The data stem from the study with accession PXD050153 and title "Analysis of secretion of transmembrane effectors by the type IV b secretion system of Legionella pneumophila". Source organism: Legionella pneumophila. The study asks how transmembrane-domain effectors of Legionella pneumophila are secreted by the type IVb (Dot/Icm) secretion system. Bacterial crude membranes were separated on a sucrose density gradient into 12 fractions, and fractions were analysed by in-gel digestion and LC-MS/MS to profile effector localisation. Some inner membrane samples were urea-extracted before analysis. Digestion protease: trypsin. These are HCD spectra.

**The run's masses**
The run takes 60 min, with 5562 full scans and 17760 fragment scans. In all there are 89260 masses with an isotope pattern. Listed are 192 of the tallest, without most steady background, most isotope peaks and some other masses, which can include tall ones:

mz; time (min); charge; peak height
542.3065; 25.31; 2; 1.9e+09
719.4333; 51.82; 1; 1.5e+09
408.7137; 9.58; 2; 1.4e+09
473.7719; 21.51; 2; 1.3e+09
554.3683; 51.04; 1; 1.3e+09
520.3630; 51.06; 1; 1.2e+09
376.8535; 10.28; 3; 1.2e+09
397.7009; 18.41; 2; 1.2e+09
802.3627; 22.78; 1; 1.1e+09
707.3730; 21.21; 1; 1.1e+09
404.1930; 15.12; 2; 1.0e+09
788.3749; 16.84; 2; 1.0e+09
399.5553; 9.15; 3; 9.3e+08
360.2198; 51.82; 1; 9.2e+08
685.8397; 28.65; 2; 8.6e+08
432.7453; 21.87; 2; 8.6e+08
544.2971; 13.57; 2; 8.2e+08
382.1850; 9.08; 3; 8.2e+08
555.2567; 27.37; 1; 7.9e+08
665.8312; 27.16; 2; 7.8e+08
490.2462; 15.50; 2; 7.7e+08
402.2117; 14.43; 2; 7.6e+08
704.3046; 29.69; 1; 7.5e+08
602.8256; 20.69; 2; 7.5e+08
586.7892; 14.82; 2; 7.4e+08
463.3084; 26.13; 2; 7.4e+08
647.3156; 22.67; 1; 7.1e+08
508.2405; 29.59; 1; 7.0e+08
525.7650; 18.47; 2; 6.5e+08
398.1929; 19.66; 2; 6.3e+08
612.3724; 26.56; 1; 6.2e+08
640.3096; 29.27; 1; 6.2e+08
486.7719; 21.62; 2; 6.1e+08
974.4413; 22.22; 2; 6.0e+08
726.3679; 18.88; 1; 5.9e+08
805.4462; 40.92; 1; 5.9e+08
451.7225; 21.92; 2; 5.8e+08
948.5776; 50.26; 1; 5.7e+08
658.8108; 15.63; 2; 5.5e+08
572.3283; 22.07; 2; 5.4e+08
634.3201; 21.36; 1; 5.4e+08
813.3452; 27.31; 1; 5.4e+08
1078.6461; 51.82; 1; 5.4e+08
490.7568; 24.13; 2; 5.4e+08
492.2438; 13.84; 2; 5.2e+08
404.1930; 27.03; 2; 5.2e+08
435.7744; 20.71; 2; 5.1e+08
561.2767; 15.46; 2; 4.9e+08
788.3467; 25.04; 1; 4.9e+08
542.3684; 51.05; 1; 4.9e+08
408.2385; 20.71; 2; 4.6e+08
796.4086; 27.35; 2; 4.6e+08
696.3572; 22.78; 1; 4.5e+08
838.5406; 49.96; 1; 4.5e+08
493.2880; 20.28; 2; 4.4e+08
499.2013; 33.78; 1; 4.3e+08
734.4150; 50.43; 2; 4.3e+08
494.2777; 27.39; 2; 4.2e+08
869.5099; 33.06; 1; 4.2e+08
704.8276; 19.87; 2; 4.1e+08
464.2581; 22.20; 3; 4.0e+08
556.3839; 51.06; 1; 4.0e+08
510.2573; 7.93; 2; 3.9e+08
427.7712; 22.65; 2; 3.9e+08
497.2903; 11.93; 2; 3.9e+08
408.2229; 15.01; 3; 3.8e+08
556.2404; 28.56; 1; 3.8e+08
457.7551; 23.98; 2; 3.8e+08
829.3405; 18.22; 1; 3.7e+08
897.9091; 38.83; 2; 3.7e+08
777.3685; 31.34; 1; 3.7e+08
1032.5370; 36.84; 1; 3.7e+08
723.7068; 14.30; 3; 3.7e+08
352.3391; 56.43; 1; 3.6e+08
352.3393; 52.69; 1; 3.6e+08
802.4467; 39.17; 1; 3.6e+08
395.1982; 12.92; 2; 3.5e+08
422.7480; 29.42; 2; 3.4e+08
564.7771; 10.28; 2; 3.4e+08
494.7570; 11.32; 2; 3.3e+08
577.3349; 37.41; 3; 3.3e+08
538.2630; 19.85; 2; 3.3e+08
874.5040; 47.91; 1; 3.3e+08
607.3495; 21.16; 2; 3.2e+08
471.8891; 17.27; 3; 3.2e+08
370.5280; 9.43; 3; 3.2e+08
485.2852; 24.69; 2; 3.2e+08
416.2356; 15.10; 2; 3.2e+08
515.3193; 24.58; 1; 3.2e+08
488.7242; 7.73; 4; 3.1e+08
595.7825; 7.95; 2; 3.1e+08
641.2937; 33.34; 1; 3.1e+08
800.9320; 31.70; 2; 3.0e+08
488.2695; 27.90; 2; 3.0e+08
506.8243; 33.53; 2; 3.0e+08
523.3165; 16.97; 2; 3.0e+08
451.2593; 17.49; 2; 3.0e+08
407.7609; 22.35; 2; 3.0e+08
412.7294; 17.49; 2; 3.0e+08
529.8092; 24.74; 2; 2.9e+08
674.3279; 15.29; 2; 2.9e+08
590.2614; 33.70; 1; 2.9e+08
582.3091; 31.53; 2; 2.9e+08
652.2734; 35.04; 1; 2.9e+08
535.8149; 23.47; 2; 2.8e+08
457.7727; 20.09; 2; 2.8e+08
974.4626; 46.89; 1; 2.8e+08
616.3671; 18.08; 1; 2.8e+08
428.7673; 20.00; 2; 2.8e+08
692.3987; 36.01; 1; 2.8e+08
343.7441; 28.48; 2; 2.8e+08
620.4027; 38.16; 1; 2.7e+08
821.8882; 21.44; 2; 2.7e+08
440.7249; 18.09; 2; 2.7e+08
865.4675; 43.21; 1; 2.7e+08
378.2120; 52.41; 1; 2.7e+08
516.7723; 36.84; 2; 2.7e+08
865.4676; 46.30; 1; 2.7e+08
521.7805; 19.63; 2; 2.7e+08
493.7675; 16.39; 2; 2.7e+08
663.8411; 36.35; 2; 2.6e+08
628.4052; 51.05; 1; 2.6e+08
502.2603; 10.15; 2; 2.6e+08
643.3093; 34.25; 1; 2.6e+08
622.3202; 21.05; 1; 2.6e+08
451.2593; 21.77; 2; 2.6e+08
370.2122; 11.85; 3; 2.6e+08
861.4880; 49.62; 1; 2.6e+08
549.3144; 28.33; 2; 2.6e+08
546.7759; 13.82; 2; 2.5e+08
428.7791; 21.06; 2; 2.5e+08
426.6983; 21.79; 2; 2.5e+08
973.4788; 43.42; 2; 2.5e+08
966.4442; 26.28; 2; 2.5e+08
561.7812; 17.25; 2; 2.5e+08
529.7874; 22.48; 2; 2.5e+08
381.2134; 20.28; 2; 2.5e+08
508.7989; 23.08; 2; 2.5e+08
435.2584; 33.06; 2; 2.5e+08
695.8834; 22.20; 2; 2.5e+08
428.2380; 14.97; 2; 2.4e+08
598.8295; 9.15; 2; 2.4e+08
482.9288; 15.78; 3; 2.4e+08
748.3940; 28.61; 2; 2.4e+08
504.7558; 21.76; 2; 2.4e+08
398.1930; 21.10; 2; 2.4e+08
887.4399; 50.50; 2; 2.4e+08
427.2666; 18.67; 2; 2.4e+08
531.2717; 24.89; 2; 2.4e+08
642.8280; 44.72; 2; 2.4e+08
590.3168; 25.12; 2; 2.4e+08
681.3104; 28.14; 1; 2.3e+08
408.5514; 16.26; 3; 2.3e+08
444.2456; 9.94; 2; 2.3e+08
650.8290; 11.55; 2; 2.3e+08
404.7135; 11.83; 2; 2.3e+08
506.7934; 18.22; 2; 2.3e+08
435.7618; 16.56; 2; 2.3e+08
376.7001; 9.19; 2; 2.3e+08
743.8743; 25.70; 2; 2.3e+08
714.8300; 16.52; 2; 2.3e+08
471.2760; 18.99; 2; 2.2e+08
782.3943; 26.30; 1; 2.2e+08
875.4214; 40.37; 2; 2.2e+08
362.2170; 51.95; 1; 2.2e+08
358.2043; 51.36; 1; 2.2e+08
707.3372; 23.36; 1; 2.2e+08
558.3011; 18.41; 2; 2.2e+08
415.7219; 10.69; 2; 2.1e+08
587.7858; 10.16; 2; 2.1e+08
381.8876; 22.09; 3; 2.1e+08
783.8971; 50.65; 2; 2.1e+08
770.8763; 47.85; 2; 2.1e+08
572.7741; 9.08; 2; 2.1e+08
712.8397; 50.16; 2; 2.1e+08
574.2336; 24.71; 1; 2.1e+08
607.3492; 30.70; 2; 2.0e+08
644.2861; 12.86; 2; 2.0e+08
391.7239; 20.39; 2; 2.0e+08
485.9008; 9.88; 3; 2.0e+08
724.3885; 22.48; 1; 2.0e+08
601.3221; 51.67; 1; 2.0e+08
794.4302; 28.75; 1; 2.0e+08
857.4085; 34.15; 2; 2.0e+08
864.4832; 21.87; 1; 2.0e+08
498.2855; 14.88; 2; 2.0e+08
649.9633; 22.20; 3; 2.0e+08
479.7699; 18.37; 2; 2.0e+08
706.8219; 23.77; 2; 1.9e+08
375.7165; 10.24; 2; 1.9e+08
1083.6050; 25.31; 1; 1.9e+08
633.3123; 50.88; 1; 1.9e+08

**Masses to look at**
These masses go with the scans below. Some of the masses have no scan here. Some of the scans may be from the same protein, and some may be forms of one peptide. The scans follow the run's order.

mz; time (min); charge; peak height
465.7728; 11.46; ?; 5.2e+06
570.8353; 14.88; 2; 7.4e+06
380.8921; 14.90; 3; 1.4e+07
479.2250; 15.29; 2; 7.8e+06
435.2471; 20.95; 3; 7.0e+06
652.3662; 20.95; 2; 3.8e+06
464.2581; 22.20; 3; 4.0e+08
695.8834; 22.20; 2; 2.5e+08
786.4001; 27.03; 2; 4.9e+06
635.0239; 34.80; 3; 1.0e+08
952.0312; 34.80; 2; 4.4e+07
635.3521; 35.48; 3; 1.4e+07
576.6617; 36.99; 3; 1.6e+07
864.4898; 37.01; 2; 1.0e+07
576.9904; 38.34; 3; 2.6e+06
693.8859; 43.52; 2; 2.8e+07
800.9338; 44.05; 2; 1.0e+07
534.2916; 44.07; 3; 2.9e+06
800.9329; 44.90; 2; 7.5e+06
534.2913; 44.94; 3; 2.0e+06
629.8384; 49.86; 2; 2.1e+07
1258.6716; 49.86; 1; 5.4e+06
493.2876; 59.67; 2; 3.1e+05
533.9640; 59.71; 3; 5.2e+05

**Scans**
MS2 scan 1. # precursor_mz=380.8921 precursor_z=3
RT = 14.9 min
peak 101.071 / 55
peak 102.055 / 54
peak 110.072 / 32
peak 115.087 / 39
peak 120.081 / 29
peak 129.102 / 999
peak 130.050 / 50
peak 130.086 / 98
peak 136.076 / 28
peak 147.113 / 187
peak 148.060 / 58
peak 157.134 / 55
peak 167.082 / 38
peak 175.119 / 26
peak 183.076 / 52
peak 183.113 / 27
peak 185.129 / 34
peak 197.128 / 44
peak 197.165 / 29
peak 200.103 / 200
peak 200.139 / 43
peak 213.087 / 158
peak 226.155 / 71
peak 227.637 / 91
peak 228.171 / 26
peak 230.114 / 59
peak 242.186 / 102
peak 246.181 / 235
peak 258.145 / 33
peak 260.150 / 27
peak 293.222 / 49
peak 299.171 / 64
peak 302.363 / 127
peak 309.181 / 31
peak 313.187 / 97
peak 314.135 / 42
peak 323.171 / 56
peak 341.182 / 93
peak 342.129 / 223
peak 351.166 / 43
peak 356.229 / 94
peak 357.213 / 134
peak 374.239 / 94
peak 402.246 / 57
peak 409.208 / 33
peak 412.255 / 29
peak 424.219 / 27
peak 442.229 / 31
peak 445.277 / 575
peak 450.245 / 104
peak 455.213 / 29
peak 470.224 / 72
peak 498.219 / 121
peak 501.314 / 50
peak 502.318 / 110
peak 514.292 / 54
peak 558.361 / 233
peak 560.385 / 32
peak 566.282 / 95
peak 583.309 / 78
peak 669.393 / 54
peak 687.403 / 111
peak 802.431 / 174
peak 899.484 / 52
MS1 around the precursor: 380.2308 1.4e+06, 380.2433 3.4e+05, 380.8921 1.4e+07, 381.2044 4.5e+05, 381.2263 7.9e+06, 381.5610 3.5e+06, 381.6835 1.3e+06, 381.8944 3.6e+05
Peak labels:
m/z 147.11: y1
m/z 246.18: y2
m/z 374.24: y3
m/z 445.28: y4
m/z 558.36: y5
m/z 687.40: y6
m/z 802.43: y7
m/z 899.48: y8
m/z 450.25: y8^2
m/z 514.29: y9^2
m/z 242.19: b2
m/z 227.64: b4^2
m/z 583.31: b5
m/z 129.10: y1-H2O
m/z 130.09: y1-NH3
m/z 228.17: y2-H2O
m/z 356.23: y3-H2O
m/z 357.21: y3-NH3
m/z 669.39: y6-H2O
m/z 566.28: b5-NH3
m/z 299.17: internal-AQV
m/z 313.19: internal-LAQ
m/z 341.18: internal-KPD
m/z 342.13: internal-PDE
m/z 412.26: internal-LAQV
m/z 442.23: internal-ELAQ
m/z 455.21: internal-PDEL
m/z 470.22: internal-KPDE
m/z 101.07: immonium Q
m/z 102.06: immonium E
Top candidate: LKPDELAQVK
Assignment confidence: confident
Alternative assignments: none found
Source protein: Phasin family protein (JBJ86_08120, A0AAN5PJ90)

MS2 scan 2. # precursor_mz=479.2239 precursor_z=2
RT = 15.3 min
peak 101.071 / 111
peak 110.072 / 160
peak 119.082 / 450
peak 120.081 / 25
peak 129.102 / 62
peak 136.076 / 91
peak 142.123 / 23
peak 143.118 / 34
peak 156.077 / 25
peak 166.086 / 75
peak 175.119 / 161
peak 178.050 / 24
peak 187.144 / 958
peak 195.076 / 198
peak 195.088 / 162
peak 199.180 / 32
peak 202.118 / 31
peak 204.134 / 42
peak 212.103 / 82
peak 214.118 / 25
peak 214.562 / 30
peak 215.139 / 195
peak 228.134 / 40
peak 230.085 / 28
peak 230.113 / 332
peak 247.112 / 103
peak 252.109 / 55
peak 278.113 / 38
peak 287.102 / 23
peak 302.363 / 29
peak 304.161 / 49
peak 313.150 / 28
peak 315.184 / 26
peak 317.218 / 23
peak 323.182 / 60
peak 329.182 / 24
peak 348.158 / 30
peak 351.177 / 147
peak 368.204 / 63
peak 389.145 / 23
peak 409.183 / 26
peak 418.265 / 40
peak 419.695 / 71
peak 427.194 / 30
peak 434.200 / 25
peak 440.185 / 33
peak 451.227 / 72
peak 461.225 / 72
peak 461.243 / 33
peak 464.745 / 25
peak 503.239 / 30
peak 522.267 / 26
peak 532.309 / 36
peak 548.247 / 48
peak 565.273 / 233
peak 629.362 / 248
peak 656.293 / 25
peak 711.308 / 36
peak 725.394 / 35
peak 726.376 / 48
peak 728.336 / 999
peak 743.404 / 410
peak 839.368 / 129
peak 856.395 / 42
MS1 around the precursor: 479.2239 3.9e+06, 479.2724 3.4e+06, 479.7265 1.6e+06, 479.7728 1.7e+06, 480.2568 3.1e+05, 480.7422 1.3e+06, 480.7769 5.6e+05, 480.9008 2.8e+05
Peak labels:
m/z 175.12: y1
m/z 304.16: y2
m/z 451.23: y3
m/z 565.27: y4
m/z 728.34: y5
m/z 856.40: y6
m/z 230.11: b2
m/z 434.20: y3-NH3
m/z 548.25: y4-NH3
m/z 711.31: y5-NH3
m/z 839.37: y6-NH3
m/z 419.70: y6-H2O^2
m/z 212.10: b2-H2O
m/z 202.12: a2
m/z 101.07: immonium Q
m/z 120.08: immonium F
m/z 136.08: immonium Y
Top candidate: TQYNFER
Assignment confidence: confident
Alternative assignments: none found
Source protein: Phasin family protein (JBJ86_08120, A0AAN5PJ90)

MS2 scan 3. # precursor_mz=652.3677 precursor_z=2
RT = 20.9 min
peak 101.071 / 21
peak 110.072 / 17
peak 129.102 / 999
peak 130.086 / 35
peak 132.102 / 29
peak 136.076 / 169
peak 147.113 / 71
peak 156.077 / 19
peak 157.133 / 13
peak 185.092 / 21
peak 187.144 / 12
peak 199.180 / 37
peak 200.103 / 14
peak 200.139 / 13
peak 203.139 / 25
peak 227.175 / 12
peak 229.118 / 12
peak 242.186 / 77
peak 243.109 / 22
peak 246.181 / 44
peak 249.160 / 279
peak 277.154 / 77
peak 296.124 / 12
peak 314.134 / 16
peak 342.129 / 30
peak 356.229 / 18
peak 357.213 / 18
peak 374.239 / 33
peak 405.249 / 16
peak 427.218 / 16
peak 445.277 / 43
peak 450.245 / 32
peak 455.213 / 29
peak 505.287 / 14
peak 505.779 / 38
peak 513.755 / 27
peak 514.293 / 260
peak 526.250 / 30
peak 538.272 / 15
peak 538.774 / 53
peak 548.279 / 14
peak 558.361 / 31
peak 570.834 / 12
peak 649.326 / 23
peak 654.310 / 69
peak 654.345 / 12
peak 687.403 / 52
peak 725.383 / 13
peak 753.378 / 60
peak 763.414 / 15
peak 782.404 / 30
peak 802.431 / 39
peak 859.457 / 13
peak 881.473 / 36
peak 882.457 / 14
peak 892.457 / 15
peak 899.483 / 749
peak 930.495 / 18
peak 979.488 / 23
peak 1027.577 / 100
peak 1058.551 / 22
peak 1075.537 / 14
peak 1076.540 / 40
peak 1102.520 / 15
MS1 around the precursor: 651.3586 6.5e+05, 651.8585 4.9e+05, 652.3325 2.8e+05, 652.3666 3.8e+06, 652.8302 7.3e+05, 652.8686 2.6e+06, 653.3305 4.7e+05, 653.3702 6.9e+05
Compared with scan 1, the neutral mass is about 163.07 Da heavier. The peaks in common include that scan's y3, y4, y5, y6, y7, y8, y8^2 and y9^2. Moved by the same mass: scan 1's b2 to 405.25 (b3 here).
Peak labels:
m/z 147.11: y1
m/z 246.18: y2
m/z 374.24: y3
m/z 445.28: y4
m/z 558.36: y5
m/z 687.40: y6
m/z 802.43: y7
m/z 899.48: y8
m/z 450.25: y8^2
m/z 1027.58: y9
m/z 514.29: y9^2
m/z 570.83: y10^2
m/z 277.15: b2
m/z 405.25: b3
m/z 859.46: b7
m/z 930.50: b8
m/z 1058.55: b9
m/z 129.10: y1-H2O
m/z 130.09: y1-NH3
m/z 356.23: y3-H2O
m/z 357.21: y3-NH3
m/z 881.47: y8-H2O
m/z 882.46: y8-NH3
m/z 505.29: y9-H2O^2
m/z 505.78: y9-NH3^2
m/z 249.16: a2
m/z 200.10: internal-AQ
m/z 242.19: internal-LK
m/z 342.13: internal-PDE
m/z 455.21: internal-PDEL
m/z 526.25: internal-PDELA
m/z 654.31: internal-PDELAQ
m/z 101.07: immonium Q
m/z 136.08: immonium Y
Top candidate: YLKPDELAQVK
Assignment confidence: confident
Alternative assignments: none found
Source protein: Phasin family protein (JBJ86_08120, A0AAN5PJ90)

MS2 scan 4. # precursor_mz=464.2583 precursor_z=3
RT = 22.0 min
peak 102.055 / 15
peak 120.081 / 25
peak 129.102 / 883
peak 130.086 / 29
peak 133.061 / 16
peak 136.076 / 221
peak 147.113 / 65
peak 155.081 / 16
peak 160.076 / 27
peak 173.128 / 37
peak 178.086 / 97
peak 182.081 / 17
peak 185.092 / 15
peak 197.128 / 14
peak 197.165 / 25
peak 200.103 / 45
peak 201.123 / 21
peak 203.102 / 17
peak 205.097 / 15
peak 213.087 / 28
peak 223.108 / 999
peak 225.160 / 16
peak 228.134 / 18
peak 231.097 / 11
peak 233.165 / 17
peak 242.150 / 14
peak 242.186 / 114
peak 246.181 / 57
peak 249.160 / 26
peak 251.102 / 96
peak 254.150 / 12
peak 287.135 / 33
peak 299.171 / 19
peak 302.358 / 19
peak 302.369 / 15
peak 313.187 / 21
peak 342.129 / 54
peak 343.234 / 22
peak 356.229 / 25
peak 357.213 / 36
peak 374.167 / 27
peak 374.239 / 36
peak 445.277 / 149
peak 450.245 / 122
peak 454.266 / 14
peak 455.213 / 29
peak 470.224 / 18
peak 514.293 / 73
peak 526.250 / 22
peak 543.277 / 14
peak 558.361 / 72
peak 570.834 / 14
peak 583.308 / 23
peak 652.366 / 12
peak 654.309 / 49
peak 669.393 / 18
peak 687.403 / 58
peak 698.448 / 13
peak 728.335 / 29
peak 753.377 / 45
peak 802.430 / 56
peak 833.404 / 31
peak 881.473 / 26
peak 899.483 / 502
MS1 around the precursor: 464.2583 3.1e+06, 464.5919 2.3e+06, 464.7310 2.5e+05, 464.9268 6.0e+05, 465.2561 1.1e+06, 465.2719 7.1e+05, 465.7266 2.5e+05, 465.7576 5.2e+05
Against scan 3, the neutral mass is about 87.03 Da heavier. Shared peaks include scan 3's y4, y5, y6, y7, y8, y8^2, y9^2 and y10^2.
Peak labels:
m/z 147.11: y1
m/z 246.18: y2
m/z 374.24: y3
m/z 445.28: y4
m/z 558.36: y5
m/z 687.40: y6
m/z 802.43: y7
m/z 899.48: y8
m/z 450.25: y8^2
m/z 514.29: y9^2
m/z 570.83: y10^2
m/z 652.37: y11^2
m/z 251.10: b2
m/z 833.40: b7
m/z 129.10: y1-H2O
m/z 130.09: y1-NH3
m/z 356.23: y3-H2O
m/z 357.21: y3-NH3
m/z 669.39: y6-H2O
m/z 881.47: y8-H2O
m/z 223.11: a2
m/z 185.09: internal-PD-CO
m/z 200.10: internal-AQ
m/z 213.09: internal-PD
m/z 228.13: internal-QV
m/z 242.19: internal-LK
m/z 299.17: internal-AQV
m/z 313.19: internal-LAQ
m/z 342.13: internal-PDE
m/z 454.27: internal-LKPD
m/z 455.21: internal-PDEL
m/z 470.22: internal-KPDE
m/z 526.25: internal-PDELA
m/z 654.31: internal-PDELAQ
m/z 102.06: immonium E
m/z 136.08: immonium Y
Top candidate: SYLKPDELAQVK
Assignment confidence: confident
Alternative assignments: none found
Source protein: Phasin family protein (JBJ86_08120, A0AAN5PJ90)

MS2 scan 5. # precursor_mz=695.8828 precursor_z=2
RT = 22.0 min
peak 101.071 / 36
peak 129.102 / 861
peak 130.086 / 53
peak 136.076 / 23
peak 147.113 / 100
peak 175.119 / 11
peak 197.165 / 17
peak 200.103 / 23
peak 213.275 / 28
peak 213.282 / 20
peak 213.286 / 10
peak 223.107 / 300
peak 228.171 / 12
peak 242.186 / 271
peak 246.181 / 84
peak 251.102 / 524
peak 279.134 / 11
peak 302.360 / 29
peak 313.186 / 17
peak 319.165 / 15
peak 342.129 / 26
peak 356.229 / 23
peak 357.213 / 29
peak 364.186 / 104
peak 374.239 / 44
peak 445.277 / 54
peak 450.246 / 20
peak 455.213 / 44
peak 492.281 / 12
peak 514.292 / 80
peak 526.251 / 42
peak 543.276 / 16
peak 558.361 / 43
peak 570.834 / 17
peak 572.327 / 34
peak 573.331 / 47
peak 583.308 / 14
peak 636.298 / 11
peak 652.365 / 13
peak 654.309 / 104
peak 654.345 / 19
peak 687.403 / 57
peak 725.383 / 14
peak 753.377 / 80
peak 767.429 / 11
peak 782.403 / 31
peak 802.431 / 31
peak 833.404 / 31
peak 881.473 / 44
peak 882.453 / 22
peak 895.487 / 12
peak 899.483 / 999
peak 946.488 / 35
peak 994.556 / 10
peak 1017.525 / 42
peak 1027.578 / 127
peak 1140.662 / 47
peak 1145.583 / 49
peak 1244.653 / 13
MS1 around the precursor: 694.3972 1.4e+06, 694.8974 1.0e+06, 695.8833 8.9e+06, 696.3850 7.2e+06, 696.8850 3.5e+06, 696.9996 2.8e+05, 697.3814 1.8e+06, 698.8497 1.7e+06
Same neutral mass as scan 4, at another charge and at about the same time. Shared peaks include scan 4's y5, y6, y7, y8, y8^2, y9^2, y10^2 and y11^2.
Peak labels:
m/z 147.11: y1
m/z 246.18: y2
m/z 374.24: y3
m/z 445.28: y4
m/z 558.36: y5
m/z 687.40: y6
m/z 802.43: y7
m/z 899.48: y8
m/z 450.25: y8^2
m/z 1027.58: y9
m/z 514.29: y9^2
m/z 1140.66: y10
m/z 570.83: y10^2
m/z 652.37: y11^2
m/z 251.10: b2
m/z 364.19: b3
m/z 492.28: b4
m/z 833.40: b7
m/z 946.49: b8
m/z 1017.53: b9
m/z 1145.58: b10
m/z 1244.65: b11
m/z 129.10: y1-H2O
m/z 130.09: y1-NH3
m/z 228.17: y2-H2O
m/z 356.23: y3-H2O
m/z 357.21: y3-NH3
m/z 881.47: y8-H2O
m/z 882.45: y8-NH3
m/z 223.11: a2
m/z 200.10: internal-AQ
m/z 242.19: internal-LK
m/z 313.19: internal-LAQ
m/z 342.13: internal-PDE
m/z 455.21: internal-PDEL
m/z 526.25: internal-PDELA
m/z 654.31: internal-PDELAQ
m/z 101.07: immonium Q
m/z 136.08: immonium Y
Top candidate: SYLKPDELAQVK
Assignment confidence: confident
Alternative assignments: none found
Source protein: Phasin family protein (JBJ86_08120, A0AAN5PJ90)

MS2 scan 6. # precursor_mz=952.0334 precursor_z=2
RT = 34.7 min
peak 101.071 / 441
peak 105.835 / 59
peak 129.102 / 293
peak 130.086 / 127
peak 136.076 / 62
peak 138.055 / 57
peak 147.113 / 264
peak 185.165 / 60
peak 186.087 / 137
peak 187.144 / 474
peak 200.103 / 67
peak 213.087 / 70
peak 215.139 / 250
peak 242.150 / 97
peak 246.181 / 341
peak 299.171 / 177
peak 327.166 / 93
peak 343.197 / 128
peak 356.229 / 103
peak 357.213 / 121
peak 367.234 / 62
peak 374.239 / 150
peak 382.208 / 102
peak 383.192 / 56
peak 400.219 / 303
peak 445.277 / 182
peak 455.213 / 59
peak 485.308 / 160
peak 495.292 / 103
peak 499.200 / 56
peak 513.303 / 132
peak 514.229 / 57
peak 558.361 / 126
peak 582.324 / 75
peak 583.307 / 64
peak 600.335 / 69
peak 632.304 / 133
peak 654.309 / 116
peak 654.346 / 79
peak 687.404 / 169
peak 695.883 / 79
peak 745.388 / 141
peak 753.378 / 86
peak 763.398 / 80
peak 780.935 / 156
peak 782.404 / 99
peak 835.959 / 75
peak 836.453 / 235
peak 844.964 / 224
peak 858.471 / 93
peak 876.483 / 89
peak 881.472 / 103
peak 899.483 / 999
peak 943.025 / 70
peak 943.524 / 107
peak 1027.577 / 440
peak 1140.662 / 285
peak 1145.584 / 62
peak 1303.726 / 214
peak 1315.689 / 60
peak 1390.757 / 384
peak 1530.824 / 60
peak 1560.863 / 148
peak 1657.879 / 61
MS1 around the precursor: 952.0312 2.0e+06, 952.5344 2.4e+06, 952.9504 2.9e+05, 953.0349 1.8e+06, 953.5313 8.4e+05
Compared with scan 4, this peptide measures about 512.30 Da heavier. The peaks in common include scan 4's y1, y2, y3, y4, y5, y6 and y8. Moved by the same mass: that scan's b2 to 763.40 (b7 here).
Peak labels:
m/z 147.11: y1
m/z 246.18: y2
m/z 374.24: y3
m/z 445.28: y4
m/z 558.36: y5
m/z 687.40: y6
m/z 899.48: y8
m/z 1027.58: y9
m/z 1140.66: y10
m/z 1303.73: y11
m/z 1390.76: y12
m/z 695.88: y12^2
m/z 1560.86: y14
m/z 780.94: y14^2
m/z 844.96: y15^2
m/z 215.14: b2
m/z 343.20: b3
m/z 400.22: b4
m/z 513.30: b5
m/z 600.34: b6
m/z 763.40: b7
m/z 876.48: b8
m/z 1657.88: b15
m/z 129.10: y1-H2O
m/z 130.09: y1-NH3
m/z 356.23: y3-H2O
m/z 357.21: y3-NH3
m/z 881.47: y8-H2O
m/z 835.96: y15-H2O^2
m/z 836.45: y15-NH3^2
m/z 382.21: b4-H2O
m/z 383.19: b4-NH3
m/z 495.29: b5-H2O
m/z 582.32: b6-H2O
m/z 583.31: b6-NH3
m/z 745.39: b7-H2O
m/z 858.47: b8-H2O
m/z 187.14: a2
m/z 485.31: a5
m/z 943.03: p-H2O^2
m/z 943.52: p-NH3^2
m/z 186.09: internal-QG
m/z 200.10: internal-AQ
m/z 213.09: internal-PD
m/z 242.15: internal-LQ
m/z 299.17: internal-LQG
m/z 455.21: internal-PDEL
m/z 654.31: internal-PDELAQ
m/z 101.07: immonium Q
m/z 136.08: immonium Y
Top candidate: TLQGLSYLKPDELAQVK
Assignment confidence: confident
Alternative assignments: none found
Source protein: Phasin family protein (JBJ86_08120, A0AAN5PJ90)

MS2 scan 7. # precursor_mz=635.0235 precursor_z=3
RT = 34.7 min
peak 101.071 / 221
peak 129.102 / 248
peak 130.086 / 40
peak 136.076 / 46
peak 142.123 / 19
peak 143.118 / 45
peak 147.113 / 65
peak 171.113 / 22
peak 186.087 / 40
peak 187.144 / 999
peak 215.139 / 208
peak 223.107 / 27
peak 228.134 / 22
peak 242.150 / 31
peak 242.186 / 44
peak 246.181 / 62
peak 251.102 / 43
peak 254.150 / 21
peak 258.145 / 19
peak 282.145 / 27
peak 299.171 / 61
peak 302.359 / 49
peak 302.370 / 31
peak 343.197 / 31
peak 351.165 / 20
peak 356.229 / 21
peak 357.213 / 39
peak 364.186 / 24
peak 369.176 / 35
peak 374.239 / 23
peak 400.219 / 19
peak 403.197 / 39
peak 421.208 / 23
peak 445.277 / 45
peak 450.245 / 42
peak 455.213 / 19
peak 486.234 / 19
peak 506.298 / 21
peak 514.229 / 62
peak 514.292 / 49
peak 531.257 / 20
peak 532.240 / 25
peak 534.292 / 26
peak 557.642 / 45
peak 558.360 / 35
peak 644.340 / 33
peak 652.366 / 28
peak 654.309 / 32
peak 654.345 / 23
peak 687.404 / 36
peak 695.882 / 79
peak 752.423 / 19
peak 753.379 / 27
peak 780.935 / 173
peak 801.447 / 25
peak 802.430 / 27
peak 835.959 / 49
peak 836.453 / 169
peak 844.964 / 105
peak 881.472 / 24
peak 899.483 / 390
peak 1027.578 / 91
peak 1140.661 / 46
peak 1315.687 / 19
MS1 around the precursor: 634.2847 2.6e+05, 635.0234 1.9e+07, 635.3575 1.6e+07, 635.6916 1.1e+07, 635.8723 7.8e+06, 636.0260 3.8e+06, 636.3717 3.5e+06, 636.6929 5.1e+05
Same neutral mass as scan 6, at another charge and at about the same time. The peaks in common include that scan's y5, y6, y8, y9, y10, y12^2, y14^2 and y15^2.
Peak labels:
m/z 147.11: y1
m/z 246.18: y2
m/z 374.24: y3
m/z 445.28: y4
m/z 558.36: y5
m/z 687.40: y6
m/z 802.43: y7
m/z 899.48: y8
m/z 450.25: y8^2
m/z 1027.58: y9
m/z 514.29: y9^2
m/z 1140.66: y10
m/z 652.37: y11^2
m/z 695.88: y12^2
m/z 752.42: y13^2
m/z 780.94: y14^2
m/z 844.96: y15^2
m/z 215.14: b2
m/z 343.20: b3
m/z 400.22: b4
m/z 129.10: y1-H2O
m/z 130.09: y1-NH3
m/z 356.23: y3-H2O
m/z 357.21: y3-NH3
m/z 881.47: y8-H2O
m/z 835.96: y15-H2O^2
m/z 836.45: y15-NH3^2
m/z 187.14: a2
m/z 143.12: internal-GL-CO
m/z 171.11: internal-GL
m/z 186.09: internal-QG
m/z 223.11: internal-SY-CO
m/z 228.13: internal-QV
m/z 242.15: internal-LQ
m/z 242.19: internal-LK
m/z 251.10: internal-SY
m/z 258.15: internal-GLS
m/z 299.17: internal-LQG
m/z 364.19: internal-LSY
m/z 421.21: internal-GLSY
m/z 455.21: internal-PDEL
m/z 654.31: internal-PDELAQ
m/z 101.07: immonium Q
m/z 136.08: immonium Y
Top candidate: TLQGLSYLKPDELAQVK
Assignment confidence: confident
Alternative assignments: none found
Source protein: Phasin family protein (JBJ86_08120, A0AAN5PJ90)

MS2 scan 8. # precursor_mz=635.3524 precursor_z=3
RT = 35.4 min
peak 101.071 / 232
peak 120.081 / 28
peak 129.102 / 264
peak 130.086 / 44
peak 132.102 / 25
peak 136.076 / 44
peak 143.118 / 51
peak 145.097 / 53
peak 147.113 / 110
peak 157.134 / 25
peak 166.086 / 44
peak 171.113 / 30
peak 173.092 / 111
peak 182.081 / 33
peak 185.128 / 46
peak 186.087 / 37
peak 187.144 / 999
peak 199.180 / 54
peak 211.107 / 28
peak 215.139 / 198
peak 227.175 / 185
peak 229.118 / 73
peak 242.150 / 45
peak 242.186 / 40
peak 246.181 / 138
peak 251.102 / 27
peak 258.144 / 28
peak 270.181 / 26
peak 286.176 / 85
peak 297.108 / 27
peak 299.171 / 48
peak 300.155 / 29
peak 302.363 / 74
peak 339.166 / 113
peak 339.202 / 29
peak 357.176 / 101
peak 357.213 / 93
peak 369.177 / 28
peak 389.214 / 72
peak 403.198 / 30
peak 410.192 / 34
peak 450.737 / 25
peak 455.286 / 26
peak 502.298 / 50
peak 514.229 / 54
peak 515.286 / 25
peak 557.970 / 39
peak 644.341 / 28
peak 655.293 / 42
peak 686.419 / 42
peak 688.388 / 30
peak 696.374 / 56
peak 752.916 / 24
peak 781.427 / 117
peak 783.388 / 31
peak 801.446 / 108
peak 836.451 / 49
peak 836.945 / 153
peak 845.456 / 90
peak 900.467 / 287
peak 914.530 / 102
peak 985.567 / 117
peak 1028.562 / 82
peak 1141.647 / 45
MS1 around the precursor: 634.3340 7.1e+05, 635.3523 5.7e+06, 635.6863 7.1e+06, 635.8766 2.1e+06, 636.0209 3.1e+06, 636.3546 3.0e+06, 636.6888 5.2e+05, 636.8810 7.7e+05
Relative to scan 6, this peptide measures about 0.98 Da heavier. Recurring here: scan 6's b2, y1 and y2. Shifted by that mass, divided by the ion's charge: scan 6's y6 to 688.39, y8 to 900.47, y9 to 1028.56, y10 to 1141.65, y12^2 to 696.37.
Peak labels:
m/z 147.11: y1
m/z 246.18: y2
m/z 688.39: y6
m/z 900.47: y8
m/z 450.74: y8^2
m/z 1028.56: y9
m/z 1141.65: y10
m/z 696.37: y12^2
m/z 752.92: y13^2
m/z 781.43: y14^2
m/z 845.46: y15^2
m/z 215.14: b2
m/z 129.10: y1-H2O
m/z 130.09: y1-NH3
m/z 357.21: y3-H2O
m/z 644.34: y11-NH3^2
m/z 836.45: y15-H2O^2
m/z 836.95: y15-NH3^2
m/z 187.14: a2
m/z 143.12: internal-GL-CO
m/z 157.13: internal-LA-CO
m/z 171.11: internal-GL
m/z 185.13: internal-LA
m/z 186.09: internal-QG
m/z 229.12: internal-Q[+0.9840]V
m/z 242.15: internal-LQ
m/z 242.19: internal-LK
m/z 251.10: internal-SY
m/z 258.14: internal-GLS
m/z 299.17: internal-LQG
m/z 300.16: internal-AQ[+0.9840]V
m/z 655.29: internal-PDELAQ[+0.9840]
m/z 101.07: immonium Q
m/z 136.08: immonium Y
Top candidate: TLQGLSYLKPDELAQ[+0.9840]VK
Assignment confidence: probable
Alternative assignments: none found
Source protein: Phasin family protein (JBJ86_08120, A0AAN5PJ90)

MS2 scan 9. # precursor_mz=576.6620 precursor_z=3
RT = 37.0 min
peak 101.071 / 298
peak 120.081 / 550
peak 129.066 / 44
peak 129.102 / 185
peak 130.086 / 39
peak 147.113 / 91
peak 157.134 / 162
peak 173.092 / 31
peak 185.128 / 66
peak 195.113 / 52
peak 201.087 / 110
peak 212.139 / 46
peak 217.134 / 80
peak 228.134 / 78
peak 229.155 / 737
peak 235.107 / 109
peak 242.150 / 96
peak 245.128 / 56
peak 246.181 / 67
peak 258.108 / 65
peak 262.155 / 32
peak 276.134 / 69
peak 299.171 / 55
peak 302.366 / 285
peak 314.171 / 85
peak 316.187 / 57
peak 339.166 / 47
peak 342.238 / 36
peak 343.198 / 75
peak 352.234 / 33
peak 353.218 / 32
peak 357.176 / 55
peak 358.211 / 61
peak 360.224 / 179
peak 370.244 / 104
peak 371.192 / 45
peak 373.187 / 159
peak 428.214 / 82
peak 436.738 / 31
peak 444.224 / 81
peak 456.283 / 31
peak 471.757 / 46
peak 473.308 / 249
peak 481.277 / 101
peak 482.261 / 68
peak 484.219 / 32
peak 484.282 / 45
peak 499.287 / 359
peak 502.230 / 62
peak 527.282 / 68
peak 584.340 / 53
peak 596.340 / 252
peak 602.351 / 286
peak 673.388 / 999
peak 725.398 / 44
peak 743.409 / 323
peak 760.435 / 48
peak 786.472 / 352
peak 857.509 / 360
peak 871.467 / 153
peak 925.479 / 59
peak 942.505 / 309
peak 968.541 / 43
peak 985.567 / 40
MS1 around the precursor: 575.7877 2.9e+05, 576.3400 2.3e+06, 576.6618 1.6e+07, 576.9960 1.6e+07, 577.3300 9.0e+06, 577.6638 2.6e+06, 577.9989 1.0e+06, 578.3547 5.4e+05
Peak labels:
m/z 147.11: y1
m/z 246.18: y2
m/z 360.22: y3
m/z 473.31: y4
m/z 602.35: y5
m/z 673.39: y6
m/z 786.47: y7
m/z 857.51: y8
m/z 985.57: y9
m/z 370.24: b3
m/z 499.29: b4
m/z 596.34: b5
m/z 743.41: b6
m/z 871.47: b7
m/z 942.51: b8
m/z 471.76: b8^2
m/z 129.10: y1-H2O
m/z 130.09: y1-NH3
m/z 229.16: y2-NH3
m/z 343.20: y3-NH3
m/z 456.28: y4-NH3
m/z 584.34: y5-H2O
m/z 968.54: y9-NH3
m/z 484.28: y9-H2O^2
m/z 352.23: b3-H2O
m/z 353.22: b3-NH3
m/z 481.28: b4-H2O
m/z 482.26: b4-NH3
m/z 725.40: b6-H2O
m/z 925.48: b8-NH3
m/z 157.13: internal-AI-CO
m/z 173.09: internal-AE-CO
m/z 185.13: internal-AI
m/z 201.09: internal-AE
m/z 217.13: internal-PF-CO
m/z 228.13: internal-LN
m/z 242.15: internal-IQ
m/z 245.13: internal-PF
m/z 258.11: internal-QE
m/z 276.13: internal-FQ
m/z 314.17: internal-IAE
m/z 339.17: internal-ELN-H2O
m/z 357.18: internal-ELN
m/z 371.19: internal-IQE
m/z 373.19: internal-PFQ
m/z 428.21: internal-AELN
m/z 444.22: internal-PFQA
m/z 502.23: internal-QEPF
m/z 101.07: immonium Q
m/z 120.08: immonium F
Top candidate: KIQEPFQAIAELNVK
Assignment confidence: confident
Alternative assignments: none found
Source protein: Phasin family protein (JBJ86_08120, A0AAN5PJ90)

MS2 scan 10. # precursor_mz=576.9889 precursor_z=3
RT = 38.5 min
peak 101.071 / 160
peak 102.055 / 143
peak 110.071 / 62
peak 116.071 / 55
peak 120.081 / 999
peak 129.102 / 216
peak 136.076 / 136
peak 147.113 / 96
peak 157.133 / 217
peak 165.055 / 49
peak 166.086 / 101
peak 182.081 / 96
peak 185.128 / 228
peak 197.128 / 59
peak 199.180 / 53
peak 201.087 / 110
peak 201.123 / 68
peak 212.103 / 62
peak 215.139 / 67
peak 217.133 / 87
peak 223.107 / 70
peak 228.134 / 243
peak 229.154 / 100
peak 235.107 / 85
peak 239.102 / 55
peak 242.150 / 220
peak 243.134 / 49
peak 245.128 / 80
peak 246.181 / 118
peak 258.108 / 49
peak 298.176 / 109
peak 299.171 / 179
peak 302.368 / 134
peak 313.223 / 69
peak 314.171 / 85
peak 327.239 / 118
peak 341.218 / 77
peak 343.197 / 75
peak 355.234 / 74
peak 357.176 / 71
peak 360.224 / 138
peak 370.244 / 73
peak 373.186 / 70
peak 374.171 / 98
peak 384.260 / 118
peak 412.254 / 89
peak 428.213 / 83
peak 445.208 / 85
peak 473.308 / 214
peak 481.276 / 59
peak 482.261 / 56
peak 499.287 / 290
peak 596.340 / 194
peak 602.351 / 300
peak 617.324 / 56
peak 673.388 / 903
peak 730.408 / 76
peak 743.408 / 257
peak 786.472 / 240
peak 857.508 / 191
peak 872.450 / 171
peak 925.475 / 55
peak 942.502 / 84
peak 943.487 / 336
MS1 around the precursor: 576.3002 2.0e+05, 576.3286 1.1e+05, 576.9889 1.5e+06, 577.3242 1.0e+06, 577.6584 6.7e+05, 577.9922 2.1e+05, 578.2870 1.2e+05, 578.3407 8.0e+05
Against scan 9, the neutral mass is about 0.98 Da heavier. Recurring here: scan 9's y1, y2, y3, y4, y5, y6, y7 and y8. Shifted by that mass: scan 9's b7 to 872.45, b8 to 943.49.
Peak labels:
m/z 147.11: y1
m/z 246.18: y2
m/z 360.22: y3
m/z 473.31: y4
m/z 602.35: y5
m/z 673.39: y6
m/z 786.47: y7
m/z 857.51: y8
m/z 370.24: b3
m/z 499.29: b4
m/z 596.34: b5
m/z 743.41: b6
m/z 872.45: b7
m/z 943.49: b8
m/z 129.10: y1-H2O
m/z 229.15: y2-NH3
m/z 343.20: y3-NH3
m/z 481.28: b4-H2O
m/z 482.26: b4-NH3
m/z 428.21: b7-NH3^2
m/z 925.48: b8-H2O
m/z 157.13: internal-AI-CO
m/z 185.13: internal-AI
m/z 201.09: internal-Q[+0.9840]A
m/z 215.14: internal-EL-CO
m/z 217.13: internal-PF-CO
m/z 228.13: internal-LN
m/z 242.15: internal-IQ
m/z 243.13: internal-EL
m/z 245.13: internal-PF
m/z 258.11: internal-QE
m/z 314.17: internal-Q[+0.9840]AI
m/z 357.18: internal-ELN
m/z 374.17: internal-EPF
m/z 445.21: internal-PFQ[+0.9840]A
m/z 101.07: immonium Q
m/z 102.06: immonium E
m/z 120.08: immonium F
Top candidate: KIQEPFQ[+0.9840]AIAELNVK
Assignment confidence: confident
Alternative assignments: none found
Source protein: Phasin family protein (JBJ86_08120, A0AAN5PJ90)

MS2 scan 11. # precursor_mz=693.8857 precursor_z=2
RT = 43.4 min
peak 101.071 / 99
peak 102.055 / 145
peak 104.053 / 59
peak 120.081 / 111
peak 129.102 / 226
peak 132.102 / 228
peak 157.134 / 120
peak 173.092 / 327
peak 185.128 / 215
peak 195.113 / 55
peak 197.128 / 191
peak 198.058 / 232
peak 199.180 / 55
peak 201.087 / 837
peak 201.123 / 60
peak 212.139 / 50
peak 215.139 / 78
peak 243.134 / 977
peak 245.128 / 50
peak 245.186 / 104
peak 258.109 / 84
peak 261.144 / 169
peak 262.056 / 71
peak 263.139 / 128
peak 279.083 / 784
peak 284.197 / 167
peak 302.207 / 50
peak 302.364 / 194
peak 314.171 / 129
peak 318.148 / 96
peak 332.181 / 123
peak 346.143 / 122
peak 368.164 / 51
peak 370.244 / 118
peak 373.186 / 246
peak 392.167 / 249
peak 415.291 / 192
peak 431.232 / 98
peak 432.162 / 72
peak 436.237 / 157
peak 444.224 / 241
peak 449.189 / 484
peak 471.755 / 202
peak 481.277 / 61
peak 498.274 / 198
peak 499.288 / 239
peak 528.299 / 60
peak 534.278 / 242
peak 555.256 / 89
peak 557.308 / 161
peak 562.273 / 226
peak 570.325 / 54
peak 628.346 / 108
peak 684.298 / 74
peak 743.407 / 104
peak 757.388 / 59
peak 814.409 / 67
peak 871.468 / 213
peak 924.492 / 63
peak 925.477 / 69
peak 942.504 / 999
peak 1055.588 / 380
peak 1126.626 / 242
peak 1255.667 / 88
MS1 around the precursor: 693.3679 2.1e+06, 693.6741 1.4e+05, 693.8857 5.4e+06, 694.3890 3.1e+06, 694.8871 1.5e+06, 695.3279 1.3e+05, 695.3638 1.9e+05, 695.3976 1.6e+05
Relative to scan 9, this peptide measures about 341.21 Da lighter. Shared peaks include scan 9's b3, b4, b6, b7, b8 and b8^2. Shifted by that mass: scan 9's y4 to 132.10 (y1 here), y5 to 261.14 (y2 here), y6 to 332.18 (y3 here).
Peak labels:
m/z 132.10: y1
m/z 261.14: y2
m/z 332.18: y3
m/z 370.24: b3
m/z 499.29: b4
m/z 743.41: b6
m/z 871.47: b7
m/z 436.24: b7^2
m/z 942.50: b8
m/z 471.76: b8^2
m/z 1055.59: b9
m/z 528.30: b9^2
m/z 1126.63: b10
m/z 1255.67: b11
m/z 243.13: y2-H2O
m/z 314.17: y3-H2O
m/z 481.28: b4-H2O
m/z 924.49: b8-H2O
m/z 925.48: b8-NH3
m/z 373.19: internal-PFQ
m/z 444.22: internal-PFQA
m/z 557.31: internal-PFQAI
m/z 628.35: internal-PFQAIA
m/z 101.07: immonium Q
m/z 102.06: immonium E
m/z 120.08: immonium F
Top candidate: KIQEPFQAIAEL
Assignment confidence: confident
Alternative assignments: none found
Source protein: Phasin family protein (JBJ86_08120, A0AAN5PJ90)

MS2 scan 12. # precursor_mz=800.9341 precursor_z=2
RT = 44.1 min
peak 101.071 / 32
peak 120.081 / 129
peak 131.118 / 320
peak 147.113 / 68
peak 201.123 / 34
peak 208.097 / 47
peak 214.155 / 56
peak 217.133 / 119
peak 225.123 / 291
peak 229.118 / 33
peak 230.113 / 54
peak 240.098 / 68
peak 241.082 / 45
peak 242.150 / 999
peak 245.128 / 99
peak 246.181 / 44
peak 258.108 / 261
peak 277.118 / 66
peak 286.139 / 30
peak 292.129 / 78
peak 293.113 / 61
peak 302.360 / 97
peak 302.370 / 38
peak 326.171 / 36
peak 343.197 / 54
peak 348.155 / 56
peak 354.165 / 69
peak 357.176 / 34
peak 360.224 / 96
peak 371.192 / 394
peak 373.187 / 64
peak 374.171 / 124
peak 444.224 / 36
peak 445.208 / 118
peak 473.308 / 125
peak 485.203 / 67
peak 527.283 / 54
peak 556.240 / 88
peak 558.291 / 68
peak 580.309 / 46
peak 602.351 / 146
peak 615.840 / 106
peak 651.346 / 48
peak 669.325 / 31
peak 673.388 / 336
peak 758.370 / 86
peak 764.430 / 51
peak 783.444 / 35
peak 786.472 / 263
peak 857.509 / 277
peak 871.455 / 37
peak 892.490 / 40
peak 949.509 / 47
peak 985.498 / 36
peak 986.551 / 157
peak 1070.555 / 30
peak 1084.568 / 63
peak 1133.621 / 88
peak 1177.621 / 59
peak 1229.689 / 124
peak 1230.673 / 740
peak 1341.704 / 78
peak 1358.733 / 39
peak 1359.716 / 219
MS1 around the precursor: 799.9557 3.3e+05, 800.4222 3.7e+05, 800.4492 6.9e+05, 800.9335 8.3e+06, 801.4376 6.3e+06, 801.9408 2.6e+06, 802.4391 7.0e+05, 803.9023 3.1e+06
Relative to scan 10, the neutral mass is about 128.09 Da lighter. The peaks in common include that scan's y1, y2, y3, y4, y5, y6, y7 and y8. Shifted by that mass: scan 10's b3 to 242.15 (b2 here), b4 to 371.19 (b3 here).
Peak labels:
m/z 147.11: y1
m/z 246.18: y2
m/z 360.22: y3
m/z 473.31: y4
m/z 602.35: y5
m/z 673.39: y6
m/z 786.47: y7
m/z 857.51: y8
m/z 986.55: y9
m/z 1133.62: y10
m/z 1230.67: y11
m/z 615.84: y11^2
m/z 1359.72: y12
m/z 242.15: b2
m/z 371.19: b3
m/z 1341.70: y12-H2O
m/z 225.12: b2-NH3
m/z 354.17: b3-NH3
m/z 214.16: a2
m/z 343.20: a3
m/z 217.13: internal-PF-CO
m/z 230.11: internal-QE-CO
m/z 240.10: internal-QE-H2O
m/z 245.13: internal-PF
m/z 258.11: internal-QE
m/z 277.12: internal-FQ[+0.9840]
m/z 348.16: internal-FQ[+0.9840]A
m/z 357.18: internal-ELN
m/z 374.17: internal-EPF
m/z 445.21: internal-PFQ[+0.9840]A
m/z 558.29: internal-PFQ[+0.9840]AI
m/z 101.07: immonium Q
m/z 120.08: immonium F
Top candidate: IQEPFQ[+0.9840]AIAELNVK
Assignment confidence: confident
Alternative assignments: none found
Source protein: Phasin family protein (JBJ86_08120, A0AAN5PJ90)

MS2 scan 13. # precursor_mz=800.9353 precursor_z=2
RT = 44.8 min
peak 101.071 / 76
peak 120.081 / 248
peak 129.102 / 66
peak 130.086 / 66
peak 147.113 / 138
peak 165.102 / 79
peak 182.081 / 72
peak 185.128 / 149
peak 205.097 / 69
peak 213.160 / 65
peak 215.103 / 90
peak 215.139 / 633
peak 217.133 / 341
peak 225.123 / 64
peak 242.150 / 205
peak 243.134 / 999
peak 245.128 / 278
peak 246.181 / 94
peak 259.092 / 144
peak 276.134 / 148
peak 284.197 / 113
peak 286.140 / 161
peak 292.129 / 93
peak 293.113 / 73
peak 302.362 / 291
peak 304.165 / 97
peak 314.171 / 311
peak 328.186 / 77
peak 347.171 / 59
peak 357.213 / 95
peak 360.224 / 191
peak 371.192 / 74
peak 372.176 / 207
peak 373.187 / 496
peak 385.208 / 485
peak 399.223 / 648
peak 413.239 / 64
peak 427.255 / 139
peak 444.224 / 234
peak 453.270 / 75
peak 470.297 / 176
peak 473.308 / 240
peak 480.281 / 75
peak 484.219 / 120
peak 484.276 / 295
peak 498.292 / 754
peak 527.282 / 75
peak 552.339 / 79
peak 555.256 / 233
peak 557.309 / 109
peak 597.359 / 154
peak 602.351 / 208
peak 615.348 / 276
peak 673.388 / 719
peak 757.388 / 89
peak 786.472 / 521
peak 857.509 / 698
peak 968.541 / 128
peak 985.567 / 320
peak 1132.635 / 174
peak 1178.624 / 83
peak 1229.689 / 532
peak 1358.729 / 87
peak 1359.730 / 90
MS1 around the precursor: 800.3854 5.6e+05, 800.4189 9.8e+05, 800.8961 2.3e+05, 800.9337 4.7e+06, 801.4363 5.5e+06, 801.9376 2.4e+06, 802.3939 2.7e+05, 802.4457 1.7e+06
The same precursor as scan 12. A modification may sit on another residue here, which would move the fragments between the two sites. The peaks in common include scan 12's y1, y2, y3, y4, y5, y6, y7 and y8.
Peak labels:
m/z 147.11: y1
m/z 246.18: y2
m/z 360.22: y3
m/z 473.31: y4
m/z 602.35: y5
m/z 673.39: y6
m/z 786.47: y7
m/z 857.51: y8
m/z 985.57: y9
m/z 1132.64: y10
m/z 1229.69: y11
m/z 615.35: y11^2
m/z 1358.73: y12
m/z 243.13: b2
m/z 372.18: b3
m/z 129.10: y1-H2O
m/z 130.09: y1-NH3
m/z 968.54: y9-NH3
m/z 225.12: b2-H2O
m/z 215.14: a2
m/z 185.13: internal-AI
m/z 217.13: internal-PF-CO
m/z 245.13: internal-PF
m/z 259.09: internal-Q[+0.9840]E
m/z 276.13: internal-FQ
m/z 314.17: internal-IAE
m/z 347.17: internal-FQA
m/z 373.19: internal-PFQ
m/z 385.21: internal-AIAE
m/z 427.26: internal-IAEL
m/z 444.22: internal-PFQA
m/z 557.31: internal-PFQAI
m/z 101.07: immonium Q
m/z 120.08: immonium F
m/z 1359.73: y12 iso1
Top candidate: IQ[+0.9840]EPFQAIAELNVK
Assignment confidence: probable
Alternative assignments: none found
Source protein: Phasin family protein (JBJ86_08120, A0AAN5PJ90)

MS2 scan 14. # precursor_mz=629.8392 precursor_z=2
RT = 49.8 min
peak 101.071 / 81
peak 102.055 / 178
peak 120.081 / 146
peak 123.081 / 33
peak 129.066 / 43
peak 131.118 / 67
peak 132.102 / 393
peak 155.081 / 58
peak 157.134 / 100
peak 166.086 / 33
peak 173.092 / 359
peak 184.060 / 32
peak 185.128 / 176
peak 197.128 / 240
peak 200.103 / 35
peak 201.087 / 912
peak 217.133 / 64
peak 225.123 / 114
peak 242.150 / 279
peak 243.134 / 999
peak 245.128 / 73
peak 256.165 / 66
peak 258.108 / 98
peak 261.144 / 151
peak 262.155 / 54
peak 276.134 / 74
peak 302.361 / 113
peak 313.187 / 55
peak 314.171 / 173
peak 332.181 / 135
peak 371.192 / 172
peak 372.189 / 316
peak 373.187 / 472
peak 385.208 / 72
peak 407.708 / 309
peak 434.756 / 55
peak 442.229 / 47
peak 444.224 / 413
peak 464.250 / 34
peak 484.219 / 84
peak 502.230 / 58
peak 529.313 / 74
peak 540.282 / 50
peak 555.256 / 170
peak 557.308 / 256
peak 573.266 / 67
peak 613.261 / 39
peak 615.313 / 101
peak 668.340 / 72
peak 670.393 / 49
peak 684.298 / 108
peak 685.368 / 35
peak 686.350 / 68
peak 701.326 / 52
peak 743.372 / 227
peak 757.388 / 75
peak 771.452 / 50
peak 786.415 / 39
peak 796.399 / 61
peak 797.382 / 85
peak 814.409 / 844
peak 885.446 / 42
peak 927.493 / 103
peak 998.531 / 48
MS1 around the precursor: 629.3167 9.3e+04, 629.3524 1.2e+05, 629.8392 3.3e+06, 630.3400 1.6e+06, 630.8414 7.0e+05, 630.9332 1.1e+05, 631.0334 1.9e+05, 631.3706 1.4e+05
Against scan 11, the neutral mass is about 128.09 Da lighter. Recurring here: scan 11's y1, y2 and y3. Moved by the same mass: that scan's b3 to 242.15 (b2 here), b4 to 371.19 (b3 here), b6 to 615.31 (b5 here), b7 to 743.37 (b6 here), b8 to 814.41 (b7 here).
Peak labels:
m/z 132.10: y1
m/z 261.14: y2
m/z 332.18: y3
m/z 242.15: b2
m/z 371.19: b3
m/z 615.31: b5
m/z 743.37: b6
m/z 814.41: b7
m/z 927.49: b8
m/z 998.53: b9
m/z 243.13: y2-H2O
m/z 314.17: y3-H2O
m/z 225.12: b2-NH3
m/z 796.40: b7-H2O
m/z 797.38: b7-NH3
m/z 786.42: a7
m/z 256.17: internal-AIA
m/z 313.19: internal-QAI
m/z 373.19: internal-PFQ
m/z 385.21: internal-AIAE
m/z 444.22: internal-PFQA
m/z 502.23: internal-QEPF
m/z 557.31: internal-PFQAI
m/z 101.07: immonium Q
m/z 102.06: immonium E
m/z 120.08: immonium F
Top candidate: IQEPFQAIAEL
Assignment confidence: confident
Alternative assignments: none found
Source protein: Phasin family protein (JBJ86_08120, A0AAN5PJ90)

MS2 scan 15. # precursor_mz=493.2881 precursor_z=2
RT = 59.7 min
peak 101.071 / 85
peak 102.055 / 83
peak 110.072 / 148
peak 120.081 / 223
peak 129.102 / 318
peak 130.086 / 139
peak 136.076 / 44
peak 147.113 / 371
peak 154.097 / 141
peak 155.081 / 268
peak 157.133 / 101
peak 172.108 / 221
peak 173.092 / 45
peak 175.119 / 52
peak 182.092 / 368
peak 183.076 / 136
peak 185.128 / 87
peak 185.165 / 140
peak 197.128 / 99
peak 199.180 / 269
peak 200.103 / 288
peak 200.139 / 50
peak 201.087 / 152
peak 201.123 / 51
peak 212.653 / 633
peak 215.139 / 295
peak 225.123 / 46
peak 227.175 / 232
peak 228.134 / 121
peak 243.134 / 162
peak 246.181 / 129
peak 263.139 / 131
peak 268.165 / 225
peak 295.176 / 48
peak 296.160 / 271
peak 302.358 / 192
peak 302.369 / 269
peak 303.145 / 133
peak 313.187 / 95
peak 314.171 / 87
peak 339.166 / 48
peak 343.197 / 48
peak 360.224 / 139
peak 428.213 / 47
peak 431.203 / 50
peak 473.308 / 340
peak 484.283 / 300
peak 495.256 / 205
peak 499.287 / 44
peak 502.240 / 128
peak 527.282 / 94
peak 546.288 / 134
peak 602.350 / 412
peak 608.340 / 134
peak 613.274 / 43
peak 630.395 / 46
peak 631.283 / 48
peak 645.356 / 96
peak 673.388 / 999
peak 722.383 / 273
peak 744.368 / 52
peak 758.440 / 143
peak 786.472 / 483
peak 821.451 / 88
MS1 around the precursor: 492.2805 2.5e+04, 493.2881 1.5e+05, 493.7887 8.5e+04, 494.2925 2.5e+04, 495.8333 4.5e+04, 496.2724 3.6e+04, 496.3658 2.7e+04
Against scan 9, this peptide measures about 742.40 Da lighter. The peaks in common include that scan's y1, y2, y3, y4, y5, y6 and y7. Shifted by that mass: that scan's b8 to 200.10 (b2 here).
Peak labels:
m/z 147.11: y1
m/z 246.18: y2
m/z 360.22: y3
m/z 473.31: y4
m/z 602.35: y5
m/z 673.39: y6
m/z 786.47: y7
m/z 200.10: b2
m/z 313.19: b3
m/z 129.10: y1-H2O
m/z 130.09: y1-NH3
m/z 343.20: y3-NH3
m/z 182.09: b2-H2O
m/z 183.08: b2-NH3
m/z 295.18: b3-H2O
m/z 296.16: b3-NH3
m/z 495.26: b5-H2O
m/z 608.34: b6-H2O
m/z 722.38: b7-H2O
m/z 821.45: b8-H2O
m/z 101.07: a1
m/z 172.11: a2
m/z 484.28: p-H2O^2
m/z 157.13: internal-AI-CO
m/z 173.09: internal-AE-CO
m/z 185.13: internal-AI
m/z 200.14: internal-LN-CO
m/z 201.09: internal-AE
m/z 215.14: internal-EL-CO
m/z 225.12: internal-EL-H2O
m/z 228.13: internal-LN
m/z 243.13: internal-EL
m/z 314.17: internal-IAE
m/z 428.21: internal-AELN
m/z 102.06: immonium E
Top candidate: QAIAELNVK
Assignment confidence: confident
Alternative assignments: none found
Source protein: Phasin family protein (JBJ86_08120, A0AAN5PJ90)

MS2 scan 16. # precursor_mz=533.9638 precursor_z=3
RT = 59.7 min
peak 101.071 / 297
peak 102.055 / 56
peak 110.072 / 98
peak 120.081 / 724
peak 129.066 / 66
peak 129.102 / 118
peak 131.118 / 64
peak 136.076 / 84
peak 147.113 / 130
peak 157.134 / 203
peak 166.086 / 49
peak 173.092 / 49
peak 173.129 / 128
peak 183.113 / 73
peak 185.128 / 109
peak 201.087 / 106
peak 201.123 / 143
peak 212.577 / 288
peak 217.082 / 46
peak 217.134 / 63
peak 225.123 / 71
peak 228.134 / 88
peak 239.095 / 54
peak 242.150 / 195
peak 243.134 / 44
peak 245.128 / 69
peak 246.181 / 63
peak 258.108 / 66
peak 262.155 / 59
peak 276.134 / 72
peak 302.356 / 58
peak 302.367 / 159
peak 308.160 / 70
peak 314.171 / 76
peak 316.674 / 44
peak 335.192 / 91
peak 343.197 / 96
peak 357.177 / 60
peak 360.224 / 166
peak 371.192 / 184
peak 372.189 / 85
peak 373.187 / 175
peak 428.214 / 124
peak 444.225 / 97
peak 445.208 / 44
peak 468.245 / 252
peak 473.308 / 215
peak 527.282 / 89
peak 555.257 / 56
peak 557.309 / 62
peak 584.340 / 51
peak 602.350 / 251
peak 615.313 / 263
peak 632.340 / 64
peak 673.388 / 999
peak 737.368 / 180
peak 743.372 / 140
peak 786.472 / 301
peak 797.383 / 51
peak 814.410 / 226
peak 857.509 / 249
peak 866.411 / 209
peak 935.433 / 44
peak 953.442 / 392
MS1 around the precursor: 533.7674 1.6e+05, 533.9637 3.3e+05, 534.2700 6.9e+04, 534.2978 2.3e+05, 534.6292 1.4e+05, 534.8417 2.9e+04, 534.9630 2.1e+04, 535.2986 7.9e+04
Compared with scan 12, the neutral mass is about 0.98 Da lighter. Recurring here: scan 12's y1, y2, y3, y4, y5, y6, y7 and y8.
Peak labels:
m/z 147.11: y1
m/z 246.18: y2
m/z 360.22: y3
m/z 473.31: y4
m/z 602.35: y5
m/z 673.39: y6
m/z 786.47: y7
m/z 857.51: y8
m/z 242.15: b2
m/z 371.19: b3
m/z 468.25: b4
m/z 615.31: b5
m/z 743.37: b6
m/z 814.41: b7
m/z 129.10: y1-H2O
m/z 584.34: y5-H2O
m/z 225.12: b2-NH3
m/z 797.38: b7-NH3
m/z 343.20: a3
m/z 157.13: internal-AI-CO
m/z 173.09: internal-AE-CO
m/z 185.13: internal-AI
m/z 201.09: internal-AE
m/z 217.13: internal-PF-CO
m/z 228.13: internal-LN
m/z 243.13: internal-EL
m/z 245.13: internal-PF
m/z 258.11: internal-QE
m/z 276.13: internal-FQ
m/z 314.17: internal-IAE
m/z 357.18: internal-ELN
m/z 373.19: internal-PFQ
m/z 428.21: internal-AELN
m/z 444.23: internal-PFQA
m/z 557.31: internal-PFQAI
m/z 101.07: immonium Q
m/z 102.06: immonium E
m/z 120.08: immonium F
Top candidate: IQEPFQAIAELNVK
Assignment confidence: confident
Alternative assignments: none found
Source protein: Phasin family protein (JBJ86_08120, A0AAN5PJ90)

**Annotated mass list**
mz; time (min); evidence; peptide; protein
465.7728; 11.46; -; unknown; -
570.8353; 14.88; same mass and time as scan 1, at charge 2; LKPDELAQVK; Phasin family protein (A0AAN5PJ90)
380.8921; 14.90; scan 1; LKPDELAQVK; Phasin family protein (A0AAN5PJ90)
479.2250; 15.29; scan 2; TQYNFER; Phasin family protein (A0AAN5PJ90)
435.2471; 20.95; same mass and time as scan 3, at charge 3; YLKPDELAQVK; Phasin family protein (A0AAN5PJ90)
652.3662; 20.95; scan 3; YLKPDELAQVK; Phasin family protein (A0AAN5PJ90)
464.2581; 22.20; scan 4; SYLKPDELAQVK; Phasin family protein (A0AAN5PJ90)
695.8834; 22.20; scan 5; SYLKPDELAQVK; Phasin family protein (A0AAN5PJ90)
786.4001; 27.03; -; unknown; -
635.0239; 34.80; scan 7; TLQGLSYLKPDELAQVK; Phasin family protein (A0AAN5PJ90)
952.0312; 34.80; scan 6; TLQGLSYLKPDELAQVK; Phasin family protein (A0AAN5PJ90)
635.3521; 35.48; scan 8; TLQGLSYLKPDELAQ[+0.9840]VK; Phasin family protein (A0AAN5PJ90)
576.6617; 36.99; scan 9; KIQEPFQAIAELNVK; Phasin family protein (A0AAN5PJ90)
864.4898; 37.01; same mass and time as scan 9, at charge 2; KIQEPFQAIAELNVK; Phasin family protein (A0AAN5PJ90)
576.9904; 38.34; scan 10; KIQEPFQ[+0.9840]AIAELNVK; Phasin family protein (A0AAN5PJ90)
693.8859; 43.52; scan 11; KIQEPFQAIAEL; Phasin family protein (A0AAN5PJ90)
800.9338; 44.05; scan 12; IQEPFQ[+0.9840]AIAELNVK; Phasin family protein (A0AAN5PJ90)
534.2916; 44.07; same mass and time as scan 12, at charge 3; IQEPFQ[+0.9840]AIAELNVK; Phasin family protein (A0AAN5PJ90)
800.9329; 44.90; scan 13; IQ[+0.9840]EPFQAIAELNVK; Phasin family protein (A0AAN5PJ90)
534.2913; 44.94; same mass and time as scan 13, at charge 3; IQ[+0.9840]EPFQAIAELNVK; Phasin family protein (A0AAN5PJ90)
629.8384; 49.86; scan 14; IQEPFQAIAEL; Phasin family protein (A0AAN5PJ90)
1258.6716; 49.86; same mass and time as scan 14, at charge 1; IQEPFQAIAEL; Phasin family protein (A0AAN5PJ90)
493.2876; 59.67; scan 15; QAIAELNVK; Phasin family protein (A0AAN5PJ90)
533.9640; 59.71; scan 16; IQEPFQAIAELNVK; Phasin family protein (A0AAN5PJ90)

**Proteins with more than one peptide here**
- Scans 1, 2, 3, 4, 5, 6, 7, 8, 9, 10, 11, 12, 13, 14, 15 and 16: 10 peptides of Phasin family protein (JBJ86_08120, A0AAN5PJ90). These scans cover residues 23-29 and 36-67 of its 118 residues.